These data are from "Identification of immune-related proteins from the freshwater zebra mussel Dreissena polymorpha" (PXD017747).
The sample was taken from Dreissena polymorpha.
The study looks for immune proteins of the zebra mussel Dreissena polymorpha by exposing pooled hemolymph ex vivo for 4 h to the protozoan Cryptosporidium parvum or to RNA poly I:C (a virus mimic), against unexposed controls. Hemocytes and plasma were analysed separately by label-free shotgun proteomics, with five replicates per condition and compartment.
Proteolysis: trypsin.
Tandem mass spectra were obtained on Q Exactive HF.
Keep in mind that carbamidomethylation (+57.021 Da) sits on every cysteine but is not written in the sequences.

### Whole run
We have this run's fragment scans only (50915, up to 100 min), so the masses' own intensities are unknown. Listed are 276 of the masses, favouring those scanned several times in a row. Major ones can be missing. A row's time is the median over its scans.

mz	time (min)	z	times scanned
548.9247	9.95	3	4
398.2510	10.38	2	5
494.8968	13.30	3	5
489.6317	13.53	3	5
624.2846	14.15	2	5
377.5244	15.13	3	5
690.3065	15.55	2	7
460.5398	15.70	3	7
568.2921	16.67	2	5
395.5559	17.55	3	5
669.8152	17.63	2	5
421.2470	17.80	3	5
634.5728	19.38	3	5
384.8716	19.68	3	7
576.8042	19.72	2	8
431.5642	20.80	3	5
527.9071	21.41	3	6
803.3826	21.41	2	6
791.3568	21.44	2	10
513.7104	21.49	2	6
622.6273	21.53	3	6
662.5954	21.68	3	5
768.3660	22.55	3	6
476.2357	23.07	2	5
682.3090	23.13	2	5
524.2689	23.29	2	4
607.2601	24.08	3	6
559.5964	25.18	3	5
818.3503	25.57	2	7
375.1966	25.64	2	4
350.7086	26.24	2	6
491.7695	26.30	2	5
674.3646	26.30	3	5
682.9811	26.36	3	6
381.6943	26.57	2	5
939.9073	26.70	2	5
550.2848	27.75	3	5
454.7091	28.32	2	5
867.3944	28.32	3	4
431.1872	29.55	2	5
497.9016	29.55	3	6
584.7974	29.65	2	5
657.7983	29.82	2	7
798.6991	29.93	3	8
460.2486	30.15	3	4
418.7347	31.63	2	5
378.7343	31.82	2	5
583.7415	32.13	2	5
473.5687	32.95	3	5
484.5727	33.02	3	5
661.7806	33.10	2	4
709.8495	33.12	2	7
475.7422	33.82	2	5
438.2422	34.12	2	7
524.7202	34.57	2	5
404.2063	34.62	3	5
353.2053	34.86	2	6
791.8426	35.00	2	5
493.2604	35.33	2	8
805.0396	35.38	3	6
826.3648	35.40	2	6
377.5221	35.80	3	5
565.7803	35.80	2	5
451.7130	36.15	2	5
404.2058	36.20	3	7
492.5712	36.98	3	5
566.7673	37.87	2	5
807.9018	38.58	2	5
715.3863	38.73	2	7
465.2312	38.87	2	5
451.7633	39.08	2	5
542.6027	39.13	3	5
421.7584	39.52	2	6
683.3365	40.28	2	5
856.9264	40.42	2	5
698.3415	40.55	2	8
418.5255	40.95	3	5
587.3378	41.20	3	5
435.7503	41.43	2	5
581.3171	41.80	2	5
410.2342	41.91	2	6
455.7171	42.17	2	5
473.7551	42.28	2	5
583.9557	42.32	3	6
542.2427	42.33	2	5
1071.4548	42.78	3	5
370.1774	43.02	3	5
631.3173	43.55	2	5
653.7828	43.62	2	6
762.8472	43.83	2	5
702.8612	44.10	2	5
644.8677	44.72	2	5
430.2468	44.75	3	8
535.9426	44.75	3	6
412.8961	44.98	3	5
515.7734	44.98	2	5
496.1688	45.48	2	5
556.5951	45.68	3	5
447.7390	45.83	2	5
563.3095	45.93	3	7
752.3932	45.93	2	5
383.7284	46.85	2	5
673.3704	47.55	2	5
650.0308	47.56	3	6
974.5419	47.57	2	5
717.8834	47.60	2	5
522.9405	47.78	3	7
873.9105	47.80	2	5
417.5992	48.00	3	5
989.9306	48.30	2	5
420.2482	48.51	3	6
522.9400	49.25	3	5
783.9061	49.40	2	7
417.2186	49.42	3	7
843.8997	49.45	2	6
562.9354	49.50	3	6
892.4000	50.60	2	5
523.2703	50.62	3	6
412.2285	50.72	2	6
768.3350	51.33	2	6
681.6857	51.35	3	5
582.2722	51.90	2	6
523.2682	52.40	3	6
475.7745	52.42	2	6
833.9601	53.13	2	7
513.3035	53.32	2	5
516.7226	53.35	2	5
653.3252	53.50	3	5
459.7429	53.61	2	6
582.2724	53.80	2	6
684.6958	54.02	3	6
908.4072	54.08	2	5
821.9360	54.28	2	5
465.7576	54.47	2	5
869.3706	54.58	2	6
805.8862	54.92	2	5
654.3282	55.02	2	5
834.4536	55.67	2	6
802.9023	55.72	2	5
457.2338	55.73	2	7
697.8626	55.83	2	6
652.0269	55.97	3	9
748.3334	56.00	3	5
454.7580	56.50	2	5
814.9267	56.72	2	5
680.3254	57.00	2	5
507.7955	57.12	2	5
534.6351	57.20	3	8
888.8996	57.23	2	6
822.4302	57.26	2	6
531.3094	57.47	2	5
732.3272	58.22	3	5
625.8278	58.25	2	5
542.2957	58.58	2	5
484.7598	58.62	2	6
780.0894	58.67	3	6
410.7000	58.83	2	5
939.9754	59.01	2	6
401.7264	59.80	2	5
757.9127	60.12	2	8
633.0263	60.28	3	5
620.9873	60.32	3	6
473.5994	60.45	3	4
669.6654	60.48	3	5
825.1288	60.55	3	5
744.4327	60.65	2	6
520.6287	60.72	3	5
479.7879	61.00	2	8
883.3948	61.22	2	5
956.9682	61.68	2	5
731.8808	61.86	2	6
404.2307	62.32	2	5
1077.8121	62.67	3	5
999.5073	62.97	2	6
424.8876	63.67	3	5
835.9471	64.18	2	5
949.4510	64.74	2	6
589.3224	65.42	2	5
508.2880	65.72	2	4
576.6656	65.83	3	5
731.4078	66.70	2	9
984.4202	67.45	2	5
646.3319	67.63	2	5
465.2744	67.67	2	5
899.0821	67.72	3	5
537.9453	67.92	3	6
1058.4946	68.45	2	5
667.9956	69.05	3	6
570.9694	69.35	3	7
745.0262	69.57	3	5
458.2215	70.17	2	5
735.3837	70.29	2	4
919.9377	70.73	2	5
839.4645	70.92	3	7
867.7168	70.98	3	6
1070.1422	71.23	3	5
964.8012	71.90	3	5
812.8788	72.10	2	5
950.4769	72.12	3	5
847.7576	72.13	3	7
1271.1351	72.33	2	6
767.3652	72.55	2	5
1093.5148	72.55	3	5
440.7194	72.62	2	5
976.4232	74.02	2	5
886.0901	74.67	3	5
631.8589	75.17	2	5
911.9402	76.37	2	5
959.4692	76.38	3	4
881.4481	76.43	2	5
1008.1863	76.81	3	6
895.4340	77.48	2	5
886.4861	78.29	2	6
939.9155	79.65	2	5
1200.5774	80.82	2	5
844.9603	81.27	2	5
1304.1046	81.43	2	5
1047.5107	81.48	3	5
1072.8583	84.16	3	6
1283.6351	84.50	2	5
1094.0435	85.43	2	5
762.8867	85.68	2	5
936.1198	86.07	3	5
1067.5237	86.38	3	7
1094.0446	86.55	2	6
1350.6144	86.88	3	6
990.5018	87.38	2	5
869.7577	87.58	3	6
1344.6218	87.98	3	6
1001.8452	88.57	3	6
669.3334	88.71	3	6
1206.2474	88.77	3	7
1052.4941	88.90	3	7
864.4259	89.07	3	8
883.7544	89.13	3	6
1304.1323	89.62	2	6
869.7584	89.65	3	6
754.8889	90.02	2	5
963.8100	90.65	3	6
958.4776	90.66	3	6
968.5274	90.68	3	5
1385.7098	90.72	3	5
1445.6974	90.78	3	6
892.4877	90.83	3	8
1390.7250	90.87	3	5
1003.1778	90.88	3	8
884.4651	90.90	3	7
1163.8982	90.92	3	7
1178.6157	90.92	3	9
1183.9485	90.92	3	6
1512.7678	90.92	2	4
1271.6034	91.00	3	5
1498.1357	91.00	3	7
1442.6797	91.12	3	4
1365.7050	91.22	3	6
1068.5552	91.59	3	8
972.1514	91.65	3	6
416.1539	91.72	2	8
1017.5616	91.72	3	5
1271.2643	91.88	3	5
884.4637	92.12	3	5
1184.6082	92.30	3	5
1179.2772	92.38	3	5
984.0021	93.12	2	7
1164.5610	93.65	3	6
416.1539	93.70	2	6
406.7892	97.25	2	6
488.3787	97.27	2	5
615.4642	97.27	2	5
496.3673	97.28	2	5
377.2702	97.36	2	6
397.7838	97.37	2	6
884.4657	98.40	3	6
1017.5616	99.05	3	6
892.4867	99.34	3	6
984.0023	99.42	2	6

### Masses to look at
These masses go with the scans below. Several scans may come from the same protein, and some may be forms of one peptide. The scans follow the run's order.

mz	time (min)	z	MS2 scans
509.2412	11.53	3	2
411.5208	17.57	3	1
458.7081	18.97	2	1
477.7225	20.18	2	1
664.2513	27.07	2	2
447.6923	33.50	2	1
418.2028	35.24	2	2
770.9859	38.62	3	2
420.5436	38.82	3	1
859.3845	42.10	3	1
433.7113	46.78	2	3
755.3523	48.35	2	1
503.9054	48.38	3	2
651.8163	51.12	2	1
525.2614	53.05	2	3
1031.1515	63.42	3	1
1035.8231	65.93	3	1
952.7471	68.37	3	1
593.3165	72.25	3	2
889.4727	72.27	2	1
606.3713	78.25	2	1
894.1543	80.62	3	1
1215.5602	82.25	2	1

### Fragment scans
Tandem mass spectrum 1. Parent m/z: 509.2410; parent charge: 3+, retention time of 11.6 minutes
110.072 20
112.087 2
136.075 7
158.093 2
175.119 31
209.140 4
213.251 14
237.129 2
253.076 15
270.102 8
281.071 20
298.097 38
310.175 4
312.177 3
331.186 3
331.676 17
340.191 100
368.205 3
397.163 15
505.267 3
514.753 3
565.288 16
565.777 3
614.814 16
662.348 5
Assignment: CHVTYADPNRHR
Probability: 0.99
Source protein: Metalloendopeptidase (DPMN_149958, A0A9D4FCS7)
Peaks accounted for:
- y5 2+, 340.19
- b2, 298.10
- y1, 175.12
- Imm-H, 110.07
- y5-NH3 2+, 331.68
- y10 2+, 614.81
- y9 2+, 565.29
- b3, 397.16
- a2, 270.10
- Imm-Y, 136.08
- y5-NH3, 662.35
- int PNR, 368.21
- y2, 312.18
- y8 2+, 514.75
- Imm-R-NH3, 112.09
- y1-NH3, 158.09

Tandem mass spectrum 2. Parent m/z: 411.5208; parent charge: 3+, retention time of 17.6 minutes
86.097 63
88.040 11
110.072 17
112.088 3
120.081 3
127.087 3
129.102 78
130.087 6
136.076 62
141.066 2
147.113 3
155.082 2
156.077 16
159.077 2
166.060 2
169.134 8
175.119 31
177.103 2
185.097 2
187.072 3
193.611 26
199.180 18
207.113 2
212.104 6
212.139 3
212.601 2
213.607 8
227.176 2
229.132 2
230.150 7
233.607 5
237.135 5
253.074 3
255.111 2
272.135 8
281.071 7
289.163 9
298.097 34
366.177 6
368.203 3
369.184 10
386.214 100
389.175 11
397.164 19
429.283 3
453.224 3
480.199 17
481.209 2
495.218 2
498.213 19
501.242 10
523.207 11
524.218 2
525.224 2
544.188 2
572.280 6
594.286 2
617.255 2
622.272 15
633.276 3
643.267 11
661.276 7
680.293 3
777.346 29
Relative to scan 1, this peptide measures about 293.16 Da lighter. Recurring here: that scan's b2, b3 and y1. Shifted by that mass, divided by the ion's charge: scan 1's y5 2+ to 193.61 (y3 2+ here).
Assignment: CHVTYADPNR
Probability: 0.99
Source protein: Metalloendopeptidase (DPMN_149958, A0A9D4FCS7)
Peaks accounted for:
- y3, 386.21
- Imm-Y, 136.08
- b2, 298.10
- y1, 175.12
- y3 2+, 193.61
- b3, 397.16
- b4, 498.21
- Imm-H, 110.07
- b4-H2O, 480.20
- b5-H2O, 643.27
- Imm-D, 88.04
- y3-NH3, 369.18
- y4, 501.24
- y2, 289.16
- y2-NH3, 272.14
- b5, 661.28
- y5, 572.28
- int PN, 212.10
- int HV, 237.14
- int AD, 187.07
- y3-H2O, 368.20
- Imm-R-NH3, 112.09
- y3-NH3 2+, 185.10
- int AD-CO, 159.08

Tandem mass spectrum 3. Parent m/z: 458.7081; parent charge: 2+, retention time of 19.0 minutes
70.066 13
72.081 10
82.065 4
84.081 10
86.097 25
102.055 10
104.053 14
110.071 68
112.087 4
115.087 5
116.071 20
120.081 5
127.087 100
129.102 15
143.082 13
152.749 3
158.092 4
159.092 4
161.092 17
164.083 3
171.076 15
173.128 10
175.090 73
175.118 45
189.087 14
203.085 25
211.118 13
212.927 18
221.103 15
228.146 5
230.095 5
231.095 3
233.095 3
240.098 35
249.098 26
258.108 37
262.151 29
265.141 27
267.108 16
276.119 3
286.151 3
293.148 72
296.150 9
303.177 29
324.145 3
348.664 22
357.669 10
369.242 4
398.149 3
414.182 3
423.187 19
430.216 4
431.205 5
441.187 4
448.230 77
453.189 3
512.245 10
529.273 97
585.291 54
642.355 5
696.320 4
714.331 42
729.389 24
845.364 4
Assignment: AMEHWSR
Probability: 0.99
Source protein: a variant or close relative of Metalloendopeptidase (DPMN_149958, A0A9D4FCS7)
Peaks accounted for:
- y3, 448.23
- a2, 175.09
- y4 2+, 293.15
- Imm-H, 110.07
- y4, 585.29
- y1, 175.12
- y5, 714.33
- y2, 262.15
- int EH-H2O, 249.10
- b2, 203.09
- y5-H2O 2+, 348.66
- y6 2+, 423.19
- int EH, 267.11
- Imm-M, 104.05
- y5 2+, 357.67
- Imm-E, 102.06
- int HW-CO, 296.15
- y3-NH3, 431.21
- y5-H2O, 696.32
- Imm-R-NH3, 112.09
- y1-NH3, 158.09
- y3-H2O, 430.22
- y6, 845.36
- Imm-W, 159.09
- int HW, 324.15
- int EHW, 453.19
- int MEH, 398.15
- y6-H2O 2+, 414.18

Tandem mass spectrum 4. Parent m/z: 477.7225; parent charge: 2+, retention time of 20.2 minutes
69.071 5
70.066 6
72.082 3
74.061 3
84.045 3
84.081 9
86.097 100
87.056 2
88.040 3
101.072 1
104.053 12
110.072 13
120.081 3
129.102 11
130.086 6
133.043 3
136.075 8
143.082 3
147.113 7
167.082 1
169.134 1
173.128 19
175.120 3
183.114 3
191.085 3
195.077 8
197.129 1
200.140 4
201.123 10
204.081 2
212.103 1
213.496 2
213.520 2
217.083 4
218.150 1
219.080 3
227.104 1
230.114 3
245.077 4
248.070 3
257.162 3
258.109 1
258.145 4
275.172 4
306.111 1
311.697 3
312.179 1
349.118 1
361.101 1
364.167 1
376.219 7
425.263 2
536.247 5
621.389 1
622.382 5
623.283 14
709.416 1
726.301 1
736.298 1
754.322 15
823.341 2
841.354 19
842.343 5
Assignment: ISMSCTQK
Probability: 0.99
Source protein: Metalloendopeptidase (DPMN_149958, A0A9D4FCS7)
Peaks accounted for:
- Imm-L/I, 86.10
- y7, 841.35
- a2, 173.13
- y6, 754.32
- y5, 623.28
- Imm-M, 104.05
- y1-H2O, 129.10
- b2, 201.12
- Imm-K-NH3, 84.08
- y1, 147.11
- y3, 376.22
- y1-NH3, 130.09
- y4, 536.25
- y2, 275.17
- y2-NH3, 258.15
- Imm-C(cam), 133.04
- int SM-CO, 191.09
- int TQ, 230.11
- Imm-Q-NH3, 84.05
- Imm-T, 74.06
- b2-H2O, 183.11
- int SC, 248.07
- y2-H2O, 257.16
- int SM, 219.08
- y7-H2O, 823.34
- int SCT, 349.12
- int TQ-H2O, 212.10
- Imm-Q, 101.07
- int SMS, 306.11

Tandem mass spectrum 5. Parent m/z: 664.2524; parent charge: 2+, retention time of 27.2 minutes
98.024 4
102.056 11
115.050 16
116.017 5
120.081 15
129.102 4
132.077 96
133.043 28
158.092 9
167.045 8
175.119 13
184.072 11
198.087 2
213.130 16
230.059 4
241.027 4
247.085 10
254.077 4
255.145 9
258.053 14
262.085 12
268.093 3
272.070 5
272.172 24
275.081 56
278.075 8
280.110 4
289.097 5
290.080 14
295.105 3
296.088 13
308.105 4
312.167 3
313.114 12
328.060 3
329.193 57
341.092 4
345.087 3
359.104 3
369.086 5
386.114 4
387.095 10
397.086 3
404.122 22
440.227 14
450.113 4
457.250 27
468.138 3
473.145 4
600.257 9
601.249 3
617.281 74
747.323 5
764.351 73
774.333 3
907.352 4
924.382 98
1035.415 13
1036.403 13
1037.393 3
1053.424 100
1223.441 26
Assignment: NCECFCQGPR
Probability: 0.99
Source protein: Metalloendopeptidase (DPMN_149958, A0A9D4FCS7)
Peaks accounted for:
- y8, 1053.42
- y7, 924.38
- y5, 617.28
- y6, 764.35
- y3, 329.19
- b2, 275.08
- Imm-C(cam), 133.04
- y4, 457.25
- y2, 272.17
- b3, 404.12
- Imm-F, 120.08
- y4-NH3, 440.23
- int CE, 290.08
- b2-NH3, 258.05
- y8-H2O, 1035.42
- y8-NH3, 1036.40
- y1, 175.12
- int CE-CO, 262.09
- Imm-E, 102.06
- a2, 247.09
- b3-NH3, 387.10
- y5-NH3, 600.26
- y2-NH3, 255.15
- y1-NH3, 158.09
- y6-NH3, 747.32
- int CE-H2O, 272.07
- int CQ, 289.10
- y7-NH3, 907.35
- int CF, 308.11
- int CF-CO, 280.11
- int CEC, 450.11
- b3-H2O, 386.11
- y3-NH3, 312.17
- int CFC, 468.14

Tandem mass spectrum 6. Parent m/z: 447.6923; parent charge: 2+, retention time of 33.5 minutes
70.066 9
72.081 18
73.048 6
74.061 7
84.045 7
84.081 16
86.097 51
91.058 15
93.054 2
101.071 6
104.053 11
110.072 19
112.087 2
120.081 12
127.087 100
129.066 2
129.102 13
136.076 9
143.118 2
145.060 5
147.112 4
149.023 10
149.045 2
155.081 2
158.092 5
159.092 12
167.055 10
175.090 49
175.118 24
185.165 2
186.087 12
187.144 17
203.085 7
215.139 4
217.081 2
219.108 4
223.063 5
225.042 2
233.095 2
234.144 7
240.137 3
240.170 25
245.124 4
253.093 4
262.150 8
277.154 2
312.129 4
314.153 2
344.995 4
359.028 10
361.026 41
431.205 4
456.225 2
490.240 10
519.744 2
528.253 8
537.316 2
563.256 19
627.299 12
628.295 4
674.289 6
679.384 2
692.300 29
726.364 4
Assignment: AMEDWSR
Probability: 0.95
Source protein: Metalloendopeptidase (DPMN_149958, A0A9D4FCS7)
Peaks accounted for:
- a2, 175.09
- y5, 692.30
- y1, 175.12
- y4, 563.26
- Imm-W, 159.09
- Imm-M, 104.05
- y2, 262.15
- b2, 203.09
- Imm-E-H2O, 84.05
- y5-H2O, 674.29
- y1-NH3, 158.09
- y3-NH3, 431.21
- y2-NH3, 245.12
- Imm-R-NH3, 112.09

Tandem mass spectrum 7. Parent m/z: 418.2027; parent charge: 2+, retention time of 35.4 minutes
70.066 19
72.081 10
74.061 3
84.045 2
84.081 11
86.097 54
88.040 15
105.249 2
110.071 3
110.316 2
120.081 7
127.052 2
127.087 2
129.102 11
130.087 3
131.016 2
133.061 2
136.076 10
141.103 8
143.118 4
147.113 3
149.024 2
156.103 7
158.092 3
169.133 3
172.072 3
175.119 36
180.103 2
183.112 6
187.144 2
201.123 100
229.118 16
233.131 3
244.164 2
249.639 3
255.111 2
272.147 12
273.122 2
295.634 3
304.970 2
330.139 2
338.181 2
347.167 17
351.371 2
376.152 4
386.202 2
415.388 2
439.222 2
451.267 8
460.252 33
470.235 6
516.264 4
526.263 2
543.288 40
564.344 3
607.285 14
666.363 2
Assignment: DIM(ox)LGDR
Probability: 0.90
Source protein: Metalloendopeptidase (DPMN_149958, A0A9D4FCS7)
Peaks accounted for:
- a2, 201.12
- Imm-L/I, 86.10
- y5-CH4SO, 543.29
- y1, 175.12
- y4, 460.25
- y3, 347.17
- b2, 229.12
- a1, 88.04
- y5, 607.29
- b3, 376.15
- y1-NH3, 158.09
- y5-NH3 2+, 295.63
- y3-NH3, 330.14
- y2-NH3, 273.12
- precursor-CH4SO 2+, 386.20

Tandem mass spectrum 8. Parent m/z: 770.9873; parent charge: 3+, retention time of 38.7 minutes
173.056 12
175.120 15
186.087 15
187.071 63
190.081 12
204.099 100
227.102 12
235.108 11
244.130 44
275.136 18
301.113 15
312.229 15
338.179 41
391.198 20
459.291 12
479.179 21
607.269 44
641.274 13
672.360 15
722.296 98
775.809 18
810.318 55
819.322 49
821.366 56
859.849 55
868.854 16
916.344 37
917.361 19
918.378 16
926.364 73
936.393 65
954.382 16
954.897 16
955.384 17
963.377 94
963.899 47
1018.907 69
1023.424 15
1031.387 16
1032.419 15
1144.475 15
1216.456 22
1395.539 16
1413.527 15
Assignment: KDFTDDVDSCETHSVDGQAAN
Probability: 0.99
Source protein: Metalloendopeptidase (DPMN_149958, A0A9D4FCS7)
Peaks accounted for:
- y2, 204.10
- b6, 722.30
- b16 2+, 926.36
- b18 2+, 1018.91
- b8, 936.39
- y2-NH3, 187.07
- b7, 821.37
- b14-H2O 2+, 810.32
- b15-H2O 2+, 859.85
- b14 2+, 819.32
- b2, 244.13
- b5, 607.27
- int DFTD, 479.18
- b3, 391.20
- b16-H2O 2+, 917.36
- b13 2+, 775.81
- y3, 275.14
- b17 2+, 954.90
- b12-H2O, 1395.54
- b8-H2O, 918.38
- b15 2+, 868.85
- b9, 1023.42
- b12, 1413.53
- int DGQ, 301.11
- y2-H2O, 186.09
- b2-NH3, 227.10
- int DG, 173.06

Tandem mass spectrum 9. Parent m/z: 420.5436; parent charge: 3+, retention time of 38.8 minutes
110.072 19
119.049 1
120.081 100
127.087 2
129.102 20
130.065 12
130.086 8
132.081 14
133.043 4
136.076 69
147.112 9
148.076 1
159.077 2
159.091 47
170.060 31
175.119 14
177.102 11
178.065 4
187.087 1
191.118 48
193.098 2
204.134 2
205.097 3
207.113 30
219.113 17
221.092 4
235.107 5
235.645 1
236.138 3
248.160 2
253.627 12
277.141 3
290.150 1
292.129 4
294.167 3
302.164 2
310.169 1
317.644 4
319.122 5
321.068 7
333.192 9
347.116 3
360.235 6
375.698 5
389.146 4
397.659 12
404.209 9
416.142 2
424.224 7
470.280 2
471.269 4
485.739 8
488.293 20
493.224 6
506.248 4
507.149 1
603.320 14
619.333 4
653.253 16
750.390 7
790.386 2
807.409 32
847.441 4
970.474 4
Assignment: AFAYGFDQGKR
Probability: 0.99
Source protein: Metalloendopeptidase (DPMN_149958, A0A9D4FCS7)
Peaks accounted for:
- Imm-F, 120.08
- Imm-Y, 136.08
- a2, 191.12
- y7, 807.41
- int AY-CO, 207.11
- y4, 488.29
- b2, 219.11
- y1, 175.12
- y5, 603.32
- int GF-CO, 177.10
- y7 2+, 404.21
- y8 2+, 485.74
- y6, 750.39
- y3, 360.24
- int AY, 235.11
- y6 2+, 375.70
- int YG, 221.09
- y4-NH3, 471.27
- int AYG, 292.13
- y8, 970.47
- y4-NH3 2+, 236.14
- int GF, 205.10
- int YG-CO, 193.10
- y5 2+, 302.16
- y4-H2O, 470.28
- y7-NH3, 790.39
- b3, 290.15

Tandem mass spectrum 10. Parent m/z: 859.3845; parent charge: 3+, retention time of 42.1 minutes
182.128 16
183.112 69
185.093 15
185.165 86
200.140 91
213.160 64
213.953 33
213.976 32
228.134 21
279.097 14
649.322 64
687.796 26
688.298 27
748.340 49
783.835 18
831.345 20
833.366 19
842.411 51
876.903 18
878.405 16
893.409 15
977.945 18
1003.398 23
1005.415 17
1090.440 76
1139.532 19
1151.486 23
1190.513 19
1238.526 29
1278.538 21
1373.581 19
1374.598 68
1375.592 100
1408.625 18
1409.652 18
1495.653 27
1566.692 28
Assignment: QVYDDTTSVASGLSGSDQDSGRSDK at M+1
Probability: 0.90
Source protein: Metalloendopeptidase (DPMN_149958, A0A9D4FCS7)
Peaks accounted for:
- a2, 200.14
- y6, 649.32
- y15 2+, 748.34
- y12, 1238.53
- y16, 1566.69
- y15, 1495.65
- y11, 1151.49
- b2, 228.13
- y18 2+, 876.90
- y20 2+, 977.95
- y14, 1408.63

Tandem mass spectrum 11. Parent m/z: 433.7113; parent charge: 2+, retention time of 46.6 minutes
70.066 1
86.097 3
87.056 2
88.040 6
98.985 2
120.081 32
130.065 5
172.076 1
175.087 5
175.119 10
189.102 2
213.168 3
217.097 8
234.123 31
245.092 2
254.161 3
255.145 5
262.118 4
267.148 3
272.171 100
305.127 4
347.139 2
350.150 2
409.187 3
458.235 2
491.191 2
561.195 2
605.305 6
Assignment: NFFADPR
Probability: 0.95
Source protein: Metalloendopeptidase (DPMN_149958, A0A9D4FCS7)
Peaks accounted for:
- y2, 272.17
- Imm-F, 120.08
- a2, 234.12
- y1, 175.12
- Imm-D, 88.04
- y5, 605.31
- y2-NH3, 255.15
- b2, 262.12
- b3, 409.19
- y2-H2O, 254.16
- a1, 87.06
- y4, 458.24
- b2-NH3, 245.09
- Imm-P, 70.07

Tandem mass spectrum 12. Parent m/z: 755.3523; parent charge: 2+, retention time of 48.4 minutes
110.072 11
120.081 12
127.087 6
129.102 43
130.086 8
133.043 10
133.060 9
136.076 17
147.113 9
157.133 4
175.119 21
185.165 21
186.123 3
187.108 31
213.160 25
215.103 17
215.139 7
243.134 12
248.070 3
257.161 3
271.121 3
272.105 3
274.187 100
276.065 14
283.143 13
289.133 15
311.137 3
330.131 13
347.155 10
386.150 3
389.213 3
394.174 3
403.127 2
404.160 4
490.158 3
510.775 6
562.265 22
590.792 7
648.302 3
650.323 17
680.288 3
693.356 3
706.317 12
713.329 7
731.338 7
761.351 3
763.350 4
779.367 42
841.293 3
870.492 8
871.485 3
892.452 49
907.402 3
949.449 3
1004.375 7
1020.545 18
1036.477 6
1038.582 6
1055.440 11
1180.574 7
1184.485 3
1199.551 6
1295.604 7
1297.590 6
Assignment: DVDCKIENFDVR
Probability: 0.99
Source protein: Metalloendopeptidase (DPMN_149958, A0A9D4FCS7)
Peaks accounted for:
- y2, 274.19
- y7, 892.45
- y6, 779.37
- a2, 187.11
- y1, 175.12
- y8, 1020.55
- b2, 215.10
- y5, 650.32
- int CK, 289.13
- int DC, 276.07
- b3, 330.13
- Imm-F, 120.08
- int IE, 243.13
- Imm-C(cam), 133.04
- y9, 1180.57
- y10, 1295.60
- int IE-CO, 215.14
- b6, 731.34
- y9 2+, 590.79
- b6-H2O, 713.33
- y8 2+, 510.78
- int DCK, 404.16
- y10 2+, 648.30
- b4, 490.16
- y2-NH3, 257.16
- int DC-CO, 248.07
- y6-H2O, 761.35
- y3, 389.21

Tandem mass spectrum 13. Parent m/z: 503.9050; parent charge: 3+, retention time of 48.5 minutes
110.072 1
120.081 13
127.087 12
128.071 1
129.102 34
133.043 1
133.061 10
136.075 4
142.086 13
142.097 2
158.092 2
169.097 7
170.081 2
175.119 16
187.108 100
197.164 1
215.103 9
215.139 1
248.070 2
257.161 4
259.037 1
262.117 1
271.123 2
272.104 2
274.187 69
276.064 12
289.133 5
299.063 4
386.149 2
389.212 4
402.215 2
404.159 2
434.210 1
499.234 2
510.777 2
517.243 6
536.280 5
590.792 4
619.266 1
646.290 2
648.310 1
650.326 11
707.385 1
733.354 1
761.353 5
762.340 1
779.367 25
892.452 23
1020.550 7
The same neutral mass as scan 12, at another charge and at about the same time. The peaks in common include scan 12's y3, y5, y6, y7, y8, y8 2+, y9 2+ and y10 2+.
Assignment: DVDCKIENFDVR
Probability: 0.99
Source protein: Metalloendopeptidase (DPMN_149958, A0A9D4FCS7)
Peaks accounted for:
- a2, 187.11
- y2, 274.19
- y6, 779.37
- y7, 892.45
- y1, 175.12
- Imm-F, 120.08
- int DC, 276.06
- y5, 650.33
- b2, 215.10
- y8, 1020.55
- int DCKI, 517.24
- int CK, 289.13
- y6-H2O, 761.35
- y4, 536.28
- y2-NH3, 257.16
- y3, 389.21
- y9 2+, 590.79
- int DCK, 404.16
- y1-NH3, 158.09
- int CKI, 402.22
- int DC-CO, 248.07
- y8 2+, 510.78
- y6-NH3, 762.34
- y10 2+, 648.31
- int NF, 262.12
- Imm-C(cam), 133.04

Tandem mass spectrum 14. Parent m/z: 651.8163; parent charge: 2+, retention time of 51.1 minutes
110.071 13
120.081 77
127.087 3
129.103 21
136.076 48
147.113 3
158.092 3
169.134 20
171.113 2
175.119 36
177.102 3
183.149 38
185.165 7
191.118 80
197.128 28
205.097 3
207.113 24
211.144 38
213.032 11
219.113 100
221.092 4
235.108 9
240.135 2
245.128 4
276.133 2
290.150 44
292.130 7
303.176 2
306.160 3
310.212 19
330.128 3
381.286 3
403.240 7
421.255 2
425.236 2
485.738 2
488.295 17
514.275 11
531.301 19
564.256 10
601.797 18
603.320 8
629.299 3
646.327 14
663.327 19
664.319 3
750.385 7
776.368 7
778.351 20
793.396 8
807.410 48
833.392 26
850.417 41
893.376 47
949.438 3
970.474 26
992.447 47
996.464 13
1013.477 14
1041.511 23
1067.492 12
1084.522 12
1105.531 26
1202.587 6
Relative to scan 9, the neutral mass is about 43.01 Da heavier. Recurring here: that scan's b2, b3 and y1. Moved by the same mass: scan 9's y3 to 403.24, y4 to 531.30, y5 to 646.33, y6 to 793.40, y7 to 850.42.
Assignment: AFAYGFDQGK(carb)R
Probability: 0.90
Source protein: Metalloendopeptidase (DPMN_149958, A0A9D4FCS7)
Peaks accounted for:
- b2, 219.11
- a2, 191.12
- Imm-F, 120.08
- Imm-Y, 136.08
- b3, 290.15
- y7, 850.42
- y1, 175.12
- y7-NH3, 833.39
- int AY-CO, 207.11
- y4, 531.30
- y5, 646.33
- y8, 1013.48
- y9, 1084.52
- y9-NH3, 1067.49
- y4-NH3, 514.28
- int AY, 235.11
- y6, 793.40
- y6-NH3, 776.37
- y3, 403.24
- int AYG, 292.13
- int YG, 221.09
- y5-NH3, 629.30
- y1-NH3, 158.09
- int GF-CO, 177.10
- int GF, 205.10

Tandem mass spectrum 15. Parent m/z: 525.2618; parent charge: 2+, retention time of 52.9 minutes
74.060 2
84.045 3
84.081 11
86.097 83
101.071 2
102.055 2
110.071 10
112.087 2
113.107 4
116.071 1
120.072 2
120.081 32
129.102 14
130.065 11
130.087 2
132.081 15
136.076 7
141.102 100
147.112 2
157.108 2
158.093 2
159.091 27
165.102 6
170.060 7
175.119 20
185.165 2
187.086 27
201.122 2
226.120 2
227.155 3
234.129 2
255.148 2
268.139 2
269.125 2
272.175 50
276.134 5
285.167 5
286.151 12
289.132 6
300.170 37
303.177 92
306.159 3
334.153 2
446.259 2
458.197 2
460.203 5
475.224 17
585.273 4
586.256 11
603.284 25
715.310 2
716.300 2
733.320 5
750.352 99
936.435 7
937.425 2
Assignment: LWFQGDQR
Probability: 0.99
Source protein: Metalloendopeptidase (DPMN_149958, A0A9D4FCS7)
Peaks accounted for:
- y6, 750.35
- y2, 303.18
- Imm-L/I, 86.10
- a2, 272.18
- b2, 300.17
- Imm-F, 120.08
- Imm-W, 159.09
- y5, 603.28
- y1, 175.12
- y4, 475.22
- y2-NH3, 286.15
- y5-NH3, 586.26
- y7, 936.44
- int FQ, 276.13
- y6-NH3, 733.32
- y2-H2O, 285.17
- y7-NH3 2+, 460.20
- y5-H2O, 585.27
- int WF-CO, 306.16
- Imm-Q-NH3, 84.05
- Imm-Q, 101.07
- Imm-R-NH3, 112.09
- y4-NH3, 458.20
- int WF, 334.15
- y1-H2O, 157.11
- y1-NH3, 158.09

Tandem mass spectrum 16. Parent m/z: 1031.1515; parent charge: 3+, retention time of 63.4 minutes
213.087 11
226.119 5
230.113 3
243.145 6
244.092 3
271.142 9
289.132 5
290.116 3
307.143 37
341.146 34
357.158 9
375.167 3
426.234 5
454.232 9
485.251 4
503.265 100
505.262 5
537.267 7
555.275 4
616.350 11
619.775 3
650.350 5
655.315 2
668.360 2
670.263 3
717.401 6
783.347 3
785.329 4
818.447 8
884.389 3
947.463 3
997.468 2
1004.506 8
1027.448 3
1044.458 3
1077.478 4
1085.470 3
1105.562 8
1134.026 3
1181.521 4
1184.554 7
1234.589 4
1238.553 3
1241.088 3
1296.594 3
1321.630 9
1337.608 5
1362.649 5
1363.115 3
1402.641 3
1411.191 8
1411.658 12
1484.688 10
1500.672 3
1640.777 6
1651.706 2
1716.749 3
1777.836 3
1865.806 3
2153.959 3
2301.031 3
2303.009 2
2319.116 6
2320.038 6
Assignment: GNVPDQLTLTCDHGVYSETGETTLPVCK
Probability: 0.99
Source protein: Metalloendopeptidase (DPMN_149958, A0A9D4FCS7)
Peaks accounted for:
- y4, 503.27
- y2, 307.14
- int PDQ, 341.15
- y5, 616.35
- int PD, 213.09
- y13, 1484.69
- b3, 271.14
- y12, 1321.63
- int PVC, 357.16
- int PDQL, 454.23
- y10, 1105.56
- y7, 818.45
- y9, 1004.51
- y21 2+, 1184.55
- y15, 1640.78
- y6, 717.40
- a3, 243.15
- y2-H2O, 289.13
- y24 2+, 1362.65
- y19 2+, 1077.48
- y11, 1234.59
- y4-H2O, 485.25
- int PDQLT, 555.28
- y2-NH3, 290.12
- y22 2+, 1241.09
- y20 2+, 1134.03
- b19 2+, 1044.46
- b23 2+, 1238.55
- b12-H2O, 1296.59
- y16, 1777.84
- int DQ, 244.09
- y19, 2153.96
- y25-NH3 2+, 1402.64
- int PDQLTL, 668.36

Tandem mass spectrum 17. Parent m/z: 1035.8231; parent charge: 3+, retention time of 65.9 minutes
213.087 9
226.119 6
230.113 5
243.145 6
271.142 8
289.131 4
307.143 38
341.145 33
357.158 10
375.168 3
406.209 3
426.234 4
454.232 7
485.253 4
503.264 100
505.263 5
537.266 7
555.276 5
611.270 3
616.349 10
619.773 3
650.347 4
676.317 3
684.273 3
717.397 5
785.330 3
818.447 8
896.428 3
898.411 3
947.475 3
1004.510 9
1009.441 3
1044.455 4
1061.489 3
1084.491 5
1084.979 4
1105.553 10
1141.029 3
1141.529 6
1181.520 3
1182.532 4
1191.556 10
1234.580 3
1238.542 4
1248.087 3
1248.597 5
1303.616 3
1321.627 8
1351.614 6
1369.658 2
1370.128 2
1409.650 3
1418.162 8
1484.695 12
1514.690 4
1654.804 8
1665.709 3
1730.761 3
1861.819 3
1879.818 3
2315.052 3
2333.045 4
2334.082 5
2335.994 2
Assignment: none found

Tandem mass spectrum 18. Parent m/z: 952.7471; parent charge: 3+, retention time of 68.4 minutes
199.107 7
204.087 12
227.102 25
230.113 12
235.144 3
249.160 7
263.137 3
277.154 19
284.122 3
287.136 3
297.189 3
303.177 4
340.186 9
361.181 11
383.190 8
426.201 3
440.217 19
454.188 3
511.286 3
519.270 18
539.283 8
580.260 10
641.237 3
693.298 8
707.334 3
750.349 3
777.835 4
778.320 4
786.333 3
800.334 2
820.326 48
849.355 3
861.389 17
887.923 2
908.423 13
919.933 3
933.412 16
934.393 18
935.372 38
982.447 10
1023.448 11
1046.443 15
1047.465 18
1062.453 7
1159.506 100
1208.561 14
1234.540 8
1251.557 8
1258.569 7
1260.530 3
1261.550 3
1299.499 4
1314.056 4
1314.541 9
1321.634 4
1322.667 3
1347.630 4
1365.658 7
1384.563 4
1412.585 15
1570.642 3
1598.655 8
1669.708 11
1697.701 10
Assignment: TQGYDSECRDSIWVPELPSCDADR
Probability: 0.90
Source protein: a variant or close relative of Metalloendopeptidase (DPMN_149958, A0A9D4FCS7)
Peaks accounted for:
- y10, 1159.51
- y7, 820.33
- y8, 933.41
- b12, 1412.59
- b2, 230.11
- y3, 361.18
- b14, 1697.70
- y10 2+, 580.26
- int PEL, 340.19
- b13, 1598.66
- y9, 1062.45
- y11, 1258.57
- y22 2+, 1314.06
- b11, 1299.50
- b14 2+, 849.36
- b3, 287.14
- b11-H2O 2+, 641.24

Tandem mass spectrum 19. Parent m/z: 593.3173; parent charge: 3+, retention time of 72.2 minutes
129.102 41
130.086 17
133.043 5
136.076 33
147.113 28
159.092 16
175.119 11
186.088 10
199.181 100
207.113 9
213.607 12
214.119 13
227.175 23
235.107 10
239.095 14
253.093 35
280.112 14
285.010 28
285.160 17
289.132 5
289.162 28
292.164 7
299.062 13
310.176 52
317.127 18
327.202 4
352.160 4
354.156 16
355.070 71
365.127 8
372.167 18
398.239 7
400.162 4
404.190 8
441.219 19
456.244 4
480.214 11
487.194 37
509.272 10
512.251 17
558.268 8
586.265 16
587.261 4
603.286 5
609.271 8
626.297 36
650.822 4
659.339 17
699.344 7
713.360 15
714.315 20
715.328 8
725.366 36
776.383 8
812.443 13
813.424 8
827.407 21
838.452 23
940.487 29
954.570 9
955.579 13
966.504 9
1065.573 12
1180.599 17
Assignment: LLSFHDVQIVNAMYK
Probability: 0.99
Source protein: Metalloendopeptidase (DPMN_149958, A0A9D4FCS7)
Peaks accounted for:
- a2, 199.18
- y2, 310.18
- y1-H2O, 129.10
- int SFHD, 487.19
- y5, 626.30
- y6, 725.37
- int HD, 253.09
- Imm-Y, 136.08
- b8, 940.49
- y1, 147.11
- b2, 227.18
- y7, 838.45
- y3, 441.22
- int NAM, 317.13
- int SFH, 372.17
- y4, 512.25
- y11 2+, 659.34
- y1-NH3, 130.09
- y10, 1180.60
- int SFH-H2O, 354.16
- b6, 713.36
- int VN, 214.12
- y9, 1065.57
- int NA, 186.09
- int SF, 235.11
- int SF-CO, 207.11
- y8, 966.50
- y13 2+, 776.38
- y5-NH3, 609.27
- y2-H2O, 292.16
- int IVNA, 398.24
- int HDV, 352.16
- int IVN, 327.20
- int FHD, 400.16
- int DVQI, 456.24
- y11-NH3 2+, 650.82

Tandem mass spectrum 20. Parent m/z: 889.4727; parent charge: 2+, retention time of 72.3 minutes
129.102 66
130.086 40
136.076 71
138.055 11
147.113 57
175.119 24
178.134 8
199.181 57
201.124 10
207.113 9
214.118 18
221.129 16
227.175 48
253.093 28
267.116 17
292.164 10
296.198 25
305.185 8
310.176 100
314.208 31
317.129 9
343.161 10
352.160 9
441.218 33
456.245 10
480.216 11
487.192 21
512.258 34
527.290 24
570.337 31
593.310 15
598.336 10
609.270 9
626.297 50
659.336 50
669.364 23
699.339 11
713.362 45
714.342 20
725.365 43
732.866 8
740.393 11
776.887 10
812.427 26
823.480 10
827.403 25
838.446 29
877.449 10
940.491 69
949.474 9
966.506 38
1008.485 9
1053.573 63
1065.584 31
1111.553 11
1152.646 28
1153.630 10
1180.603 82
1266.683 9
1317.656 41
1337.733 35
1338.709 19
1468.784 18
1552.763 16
The same neutral mass as scan 19, at another charge and at about the same time. Recurring here: that scan's y4, y5, y6, y7, y8, y9, y10 and y11 2+.
Assignment: LLSFHDVQIVNAMYK
Probability: 0.99
Source protein: Metalloendopeptidase (DPMN_149958, A0A9D4FCS7)
Peaks accounted for:
- y2, 310.18
- y10, 1180.60
- Imm-Y, 136.08
- b8, 940.49
- y1-H2O, 129.10
- b9, 1053.57
- y1, 147.11
- a2, 199.18
- y5, 626.30
- y11 2+, 659.34
- b2, 227.18
- b6, 713.36
- y6, 725.37
- y11, 1317.66
- y1-NH3, 130.09
- y8, 966.51
- b12, 1337.73
- y4, 512.26
- y3, 441.22
- a5, 570.34
- b3, 314.21
- y9, 1065.58
- y7, 838.45
- int HD, 253.09
- b10, 1152.65
- b7, 812.43
- b3-H2O, 296.20
- b9 2+, 527.29
- b12 2+, 669.36
- int SFHD, 487.19
- int VN, 214.12
- y2-H2O, 292.16
- int LS, 201.12
- int DVQ, 343.16
- b5, 598.34
- int DVQI, 456.25
- int NAM, 317.13
- y8-NH3, 949.47
- y5-NH3, 609.27
- b11, 1266.68
- int HDV, 352.16
- y12 2+, 732.87

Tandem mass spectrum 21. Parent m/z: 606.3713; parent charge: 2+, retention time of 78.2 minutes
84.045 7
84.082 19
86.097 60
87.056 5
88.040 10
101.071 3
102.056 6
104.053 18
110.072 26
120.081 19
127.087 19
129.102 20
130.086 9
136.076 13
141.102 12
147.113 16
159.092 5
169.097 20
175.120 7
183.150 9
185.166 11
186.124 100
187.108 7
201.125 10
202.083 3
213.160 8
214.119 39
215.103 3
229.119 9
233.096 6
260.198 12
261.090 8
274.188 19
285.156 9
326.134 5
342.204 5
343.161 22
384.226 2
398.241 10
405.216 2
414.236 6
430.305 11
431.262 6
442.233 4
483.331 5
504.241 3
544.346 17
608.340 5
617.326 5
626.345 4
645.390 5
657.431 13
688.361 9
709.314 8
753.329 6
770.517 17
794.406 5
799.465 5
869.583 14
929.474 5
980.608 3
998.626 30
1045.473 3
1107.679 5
Assignment: NVEVLLNGILK
Probability: 0.99
Source protein: Metalloendopeptidase (DPMN_149958, A0A9D4FCS7)
Peaks accounted for:
- a2, 186.12
- Imm-L/I, 86.10
- b2, 214.12
- y9, 998.63
- b3, 343.16
- y1-H2O, 129.10
- Imm-K-NH3, 84.08
- y7, 770.52
- y5, 544.35
- y1, 147.11
- y8, 869.58
- y6, 657.43
- y2, 260.20
- int VL-CO, 185.17
- y4, 430.31
- int VE-CO, 201.13
- int LLNG, 398.24
- int VE, 229.12
- y1-NH3, 130.09
- int LNG, 285.16
- int VL, 213.16
- Imm-E-H2O, 84.05
- Imm-E, 102.06
- a4, 414.24
- int EVL, 342.20
- a1, 87.06
- b3-NH3, 326.13
- b4, 442.23
- y9-H2O, 980.61

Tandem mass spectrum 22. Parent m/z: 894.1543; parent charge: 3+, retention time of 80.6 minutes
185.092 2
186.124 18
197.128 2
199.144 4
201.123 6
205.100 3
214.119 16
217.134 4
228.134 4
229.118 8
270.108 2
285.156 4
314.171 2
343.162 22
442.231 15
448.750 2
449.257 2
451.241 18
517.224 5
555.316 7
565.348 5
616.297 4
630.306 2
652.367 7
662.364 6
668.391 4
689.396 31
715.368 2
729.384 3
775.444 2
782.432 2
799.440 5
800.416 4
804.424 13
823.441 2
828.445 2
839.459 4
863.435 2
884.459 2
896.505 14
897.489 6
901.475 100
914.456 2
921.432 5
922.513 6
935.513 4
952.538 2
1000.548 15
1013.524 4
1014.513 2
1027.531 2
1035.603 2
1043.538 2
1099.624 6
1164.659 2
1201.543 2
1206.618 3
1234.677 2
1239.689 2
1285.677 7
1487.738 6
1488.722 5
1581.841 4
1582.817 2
Relative to scan 21, this peptide measures about 1468.71 Da heavier. The peaks in common include that scan's b2, b3 and b4.
Assignment: NVEVLLNGILKSDGEVVPDGSSVLAR
Probability: 0.99
Source protein: Metalloendopeptidase (DPMN_149958, A0A9D4FCS7)
Peaks accounted for:
- y9, 901.48
- y7, 689.40
- b3, 343.16
- a2, 186.12
- y9 2+, 451.24
- b2, 214.12
- y10, 1000.55
- b4, 442.23
- y8, 804.42
- int VE, 229.12
- y13, 1285.68
- b5, 555.32
- y11, 1099.62
- y15, 1487.74
- int VE-CO, 201.12
- b8, 839.46
- int LNG, 285.16
- b9-NH3, 935.51
- int LN, 228.13
- b15, 1581.84
- int VV, 199.14
- b9, 952.54
- int PDG, 270.11
- int VP, 197.13

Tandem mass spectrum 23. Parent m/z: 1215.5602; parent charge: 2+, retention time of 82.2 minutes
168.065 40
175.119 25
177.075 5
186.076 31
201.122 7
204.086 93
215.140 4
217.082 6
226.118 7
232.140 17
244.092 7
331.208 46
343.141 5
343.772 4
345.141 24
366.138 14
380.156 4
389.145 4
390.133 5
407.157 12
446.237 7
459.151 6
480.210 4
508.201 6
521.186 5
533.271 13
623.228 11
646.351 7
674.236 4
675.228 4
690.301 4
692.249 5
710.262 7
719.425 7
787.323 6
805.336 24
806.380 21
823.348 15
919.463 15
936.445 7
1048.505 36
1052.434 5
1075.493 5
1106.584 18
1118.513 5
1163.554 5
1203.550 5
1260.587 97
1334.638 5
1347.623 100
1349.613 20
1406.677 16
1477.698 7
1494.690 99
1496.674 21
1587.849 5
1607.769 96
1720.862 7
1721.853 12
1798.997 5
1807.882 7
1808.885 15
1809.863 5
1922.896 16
Assignment: TDQYDSIIFSPDEICLSDVGR
Probability: 0.99
Source protein: Metalloendopeptidase (DPMN_149958, A0A9D4FCS7)
Peaks accounted for:
- y12, 1347.62
- y13, 1494.69
- y11, 1260.59
- y14, 1607.77
- y3, 331.21
- y9, 1048.51
- y1, 175.12
- b7-H2O, 805.34
- b3, 345.14
- y7, 806.38
- y2, 232.14
- y17, 1922.90
- y8, 919.46
- b7, 823.35
- y5, 533.27
- int DQY, 407.16
- y15 M+1, 1721.85
- b5, 623.23
- b8, 936.45
- y6, 646.35
- int SI, 201.12
- int DQ, 244.09
- y4, 446.24
- y15, 1720.86
- y16, 1807.88
- b6, 710.26
- b2, 217.08
- b4, 508.20
- y10, 1163.55
- b6-H2O, 692.25
- a4, 480.21

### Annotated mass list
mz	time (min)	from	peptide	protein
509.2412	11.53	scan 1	CHVTYADPNRHR	Metalloendopeptidase (A0A9D4FCS7)
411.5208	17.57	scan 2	CHVTYADPNR	Metalloendopeptidase (A0A9D4FCS7)
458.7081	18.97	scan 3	AMEHWSR	a variant or close relative of Metalloendopeptidase (A0A9D4FCS7)
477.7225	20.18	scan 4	ISMSCTQK	Metalloendopeptidase (A0A9D4FCS7)
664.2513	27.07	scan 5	NCECFCQGPR	Metalloendopeptidase (A0A9D4FCS7)
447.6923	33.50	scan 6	AMEDWSR	Metalloendopeptidase (A0A9D4FCS7)
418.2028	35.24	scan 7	DIM(ox)LGDR	Metalloendopeptidase (A0A9D4FCS7)
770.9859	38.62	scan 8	KDFTDDVDSCETHSVDGQAAN	Metalloendopeptidase (A0A9D4FCS7)
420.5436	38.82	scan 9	AFAYGFDQGKR	Metalloendopeptidase (A0A9D4FCS7)
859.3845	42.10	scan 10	QVYDDTTSVASGLSGSDQDSGRSDK at M+1	Metalloendopeptidase (A0A9D4FCS7)
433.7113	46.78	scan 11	NFFADPR	Metalloendopeptidase (A0A9D4FCS7)
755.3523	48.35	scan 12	DVDCKIENFDVR	Metalloendopeptidase (A0A9D4FCS7)
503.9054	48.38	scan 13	DVDCKIENFDVR	Metalloendopeptidase (A0A9D4FCS7)
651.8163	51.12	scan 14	AFAYGFDQGK(carb)R	Metalloendopeptidase (A0A9D4FCS7)
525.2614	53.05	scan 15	LWFQGDQR	Metalloendopeptidase (A0A9D4FCS7)
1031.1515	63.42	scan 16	GNVPDQLTLTCDHGVYSETGETTLPVCK	Metalloendopeptidase (A0A9D4FCS7)
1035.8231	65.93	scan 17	unknown	-
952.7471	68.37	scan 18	TQGYDSECRDSIWVPELPSCDADR	a variant or close relative of Metalloendopeptidase (A0A9D4FCS7)
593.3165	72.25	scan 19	LLSFHDVQIVNAMYK	Metalloendopeptidase (A0A9D4FCS7)
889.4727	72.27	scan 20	LLSFHDVQIVNAMYK	Metalloendopeptidase (A0A9D4FCS7)
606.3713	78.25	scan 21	NVEVLLNGILK	Metalloendopeptidase (A0A9D4FCS7)
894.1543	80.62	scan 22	NVEVLLNGILKSDGEVVPDGSSVLAR	Metalloendopeptidase (A0A9D4FCS7)
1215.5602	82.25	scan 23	TDQYDSIIFSPDEICLSDVGR	Metalloendopeptidase (A0A9D4FCS7)

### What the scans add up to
- Scans 1, 2, 3, 4, 5, 6, 7, 8, 9, 10, 11, 12, 13, 14, 15, 16, 18, 19, 20, 21, 22 and 23: 19 peptides of Metalloendopeptidase (DPMN_149958, A0A9D4FCS7) or of its close relatives.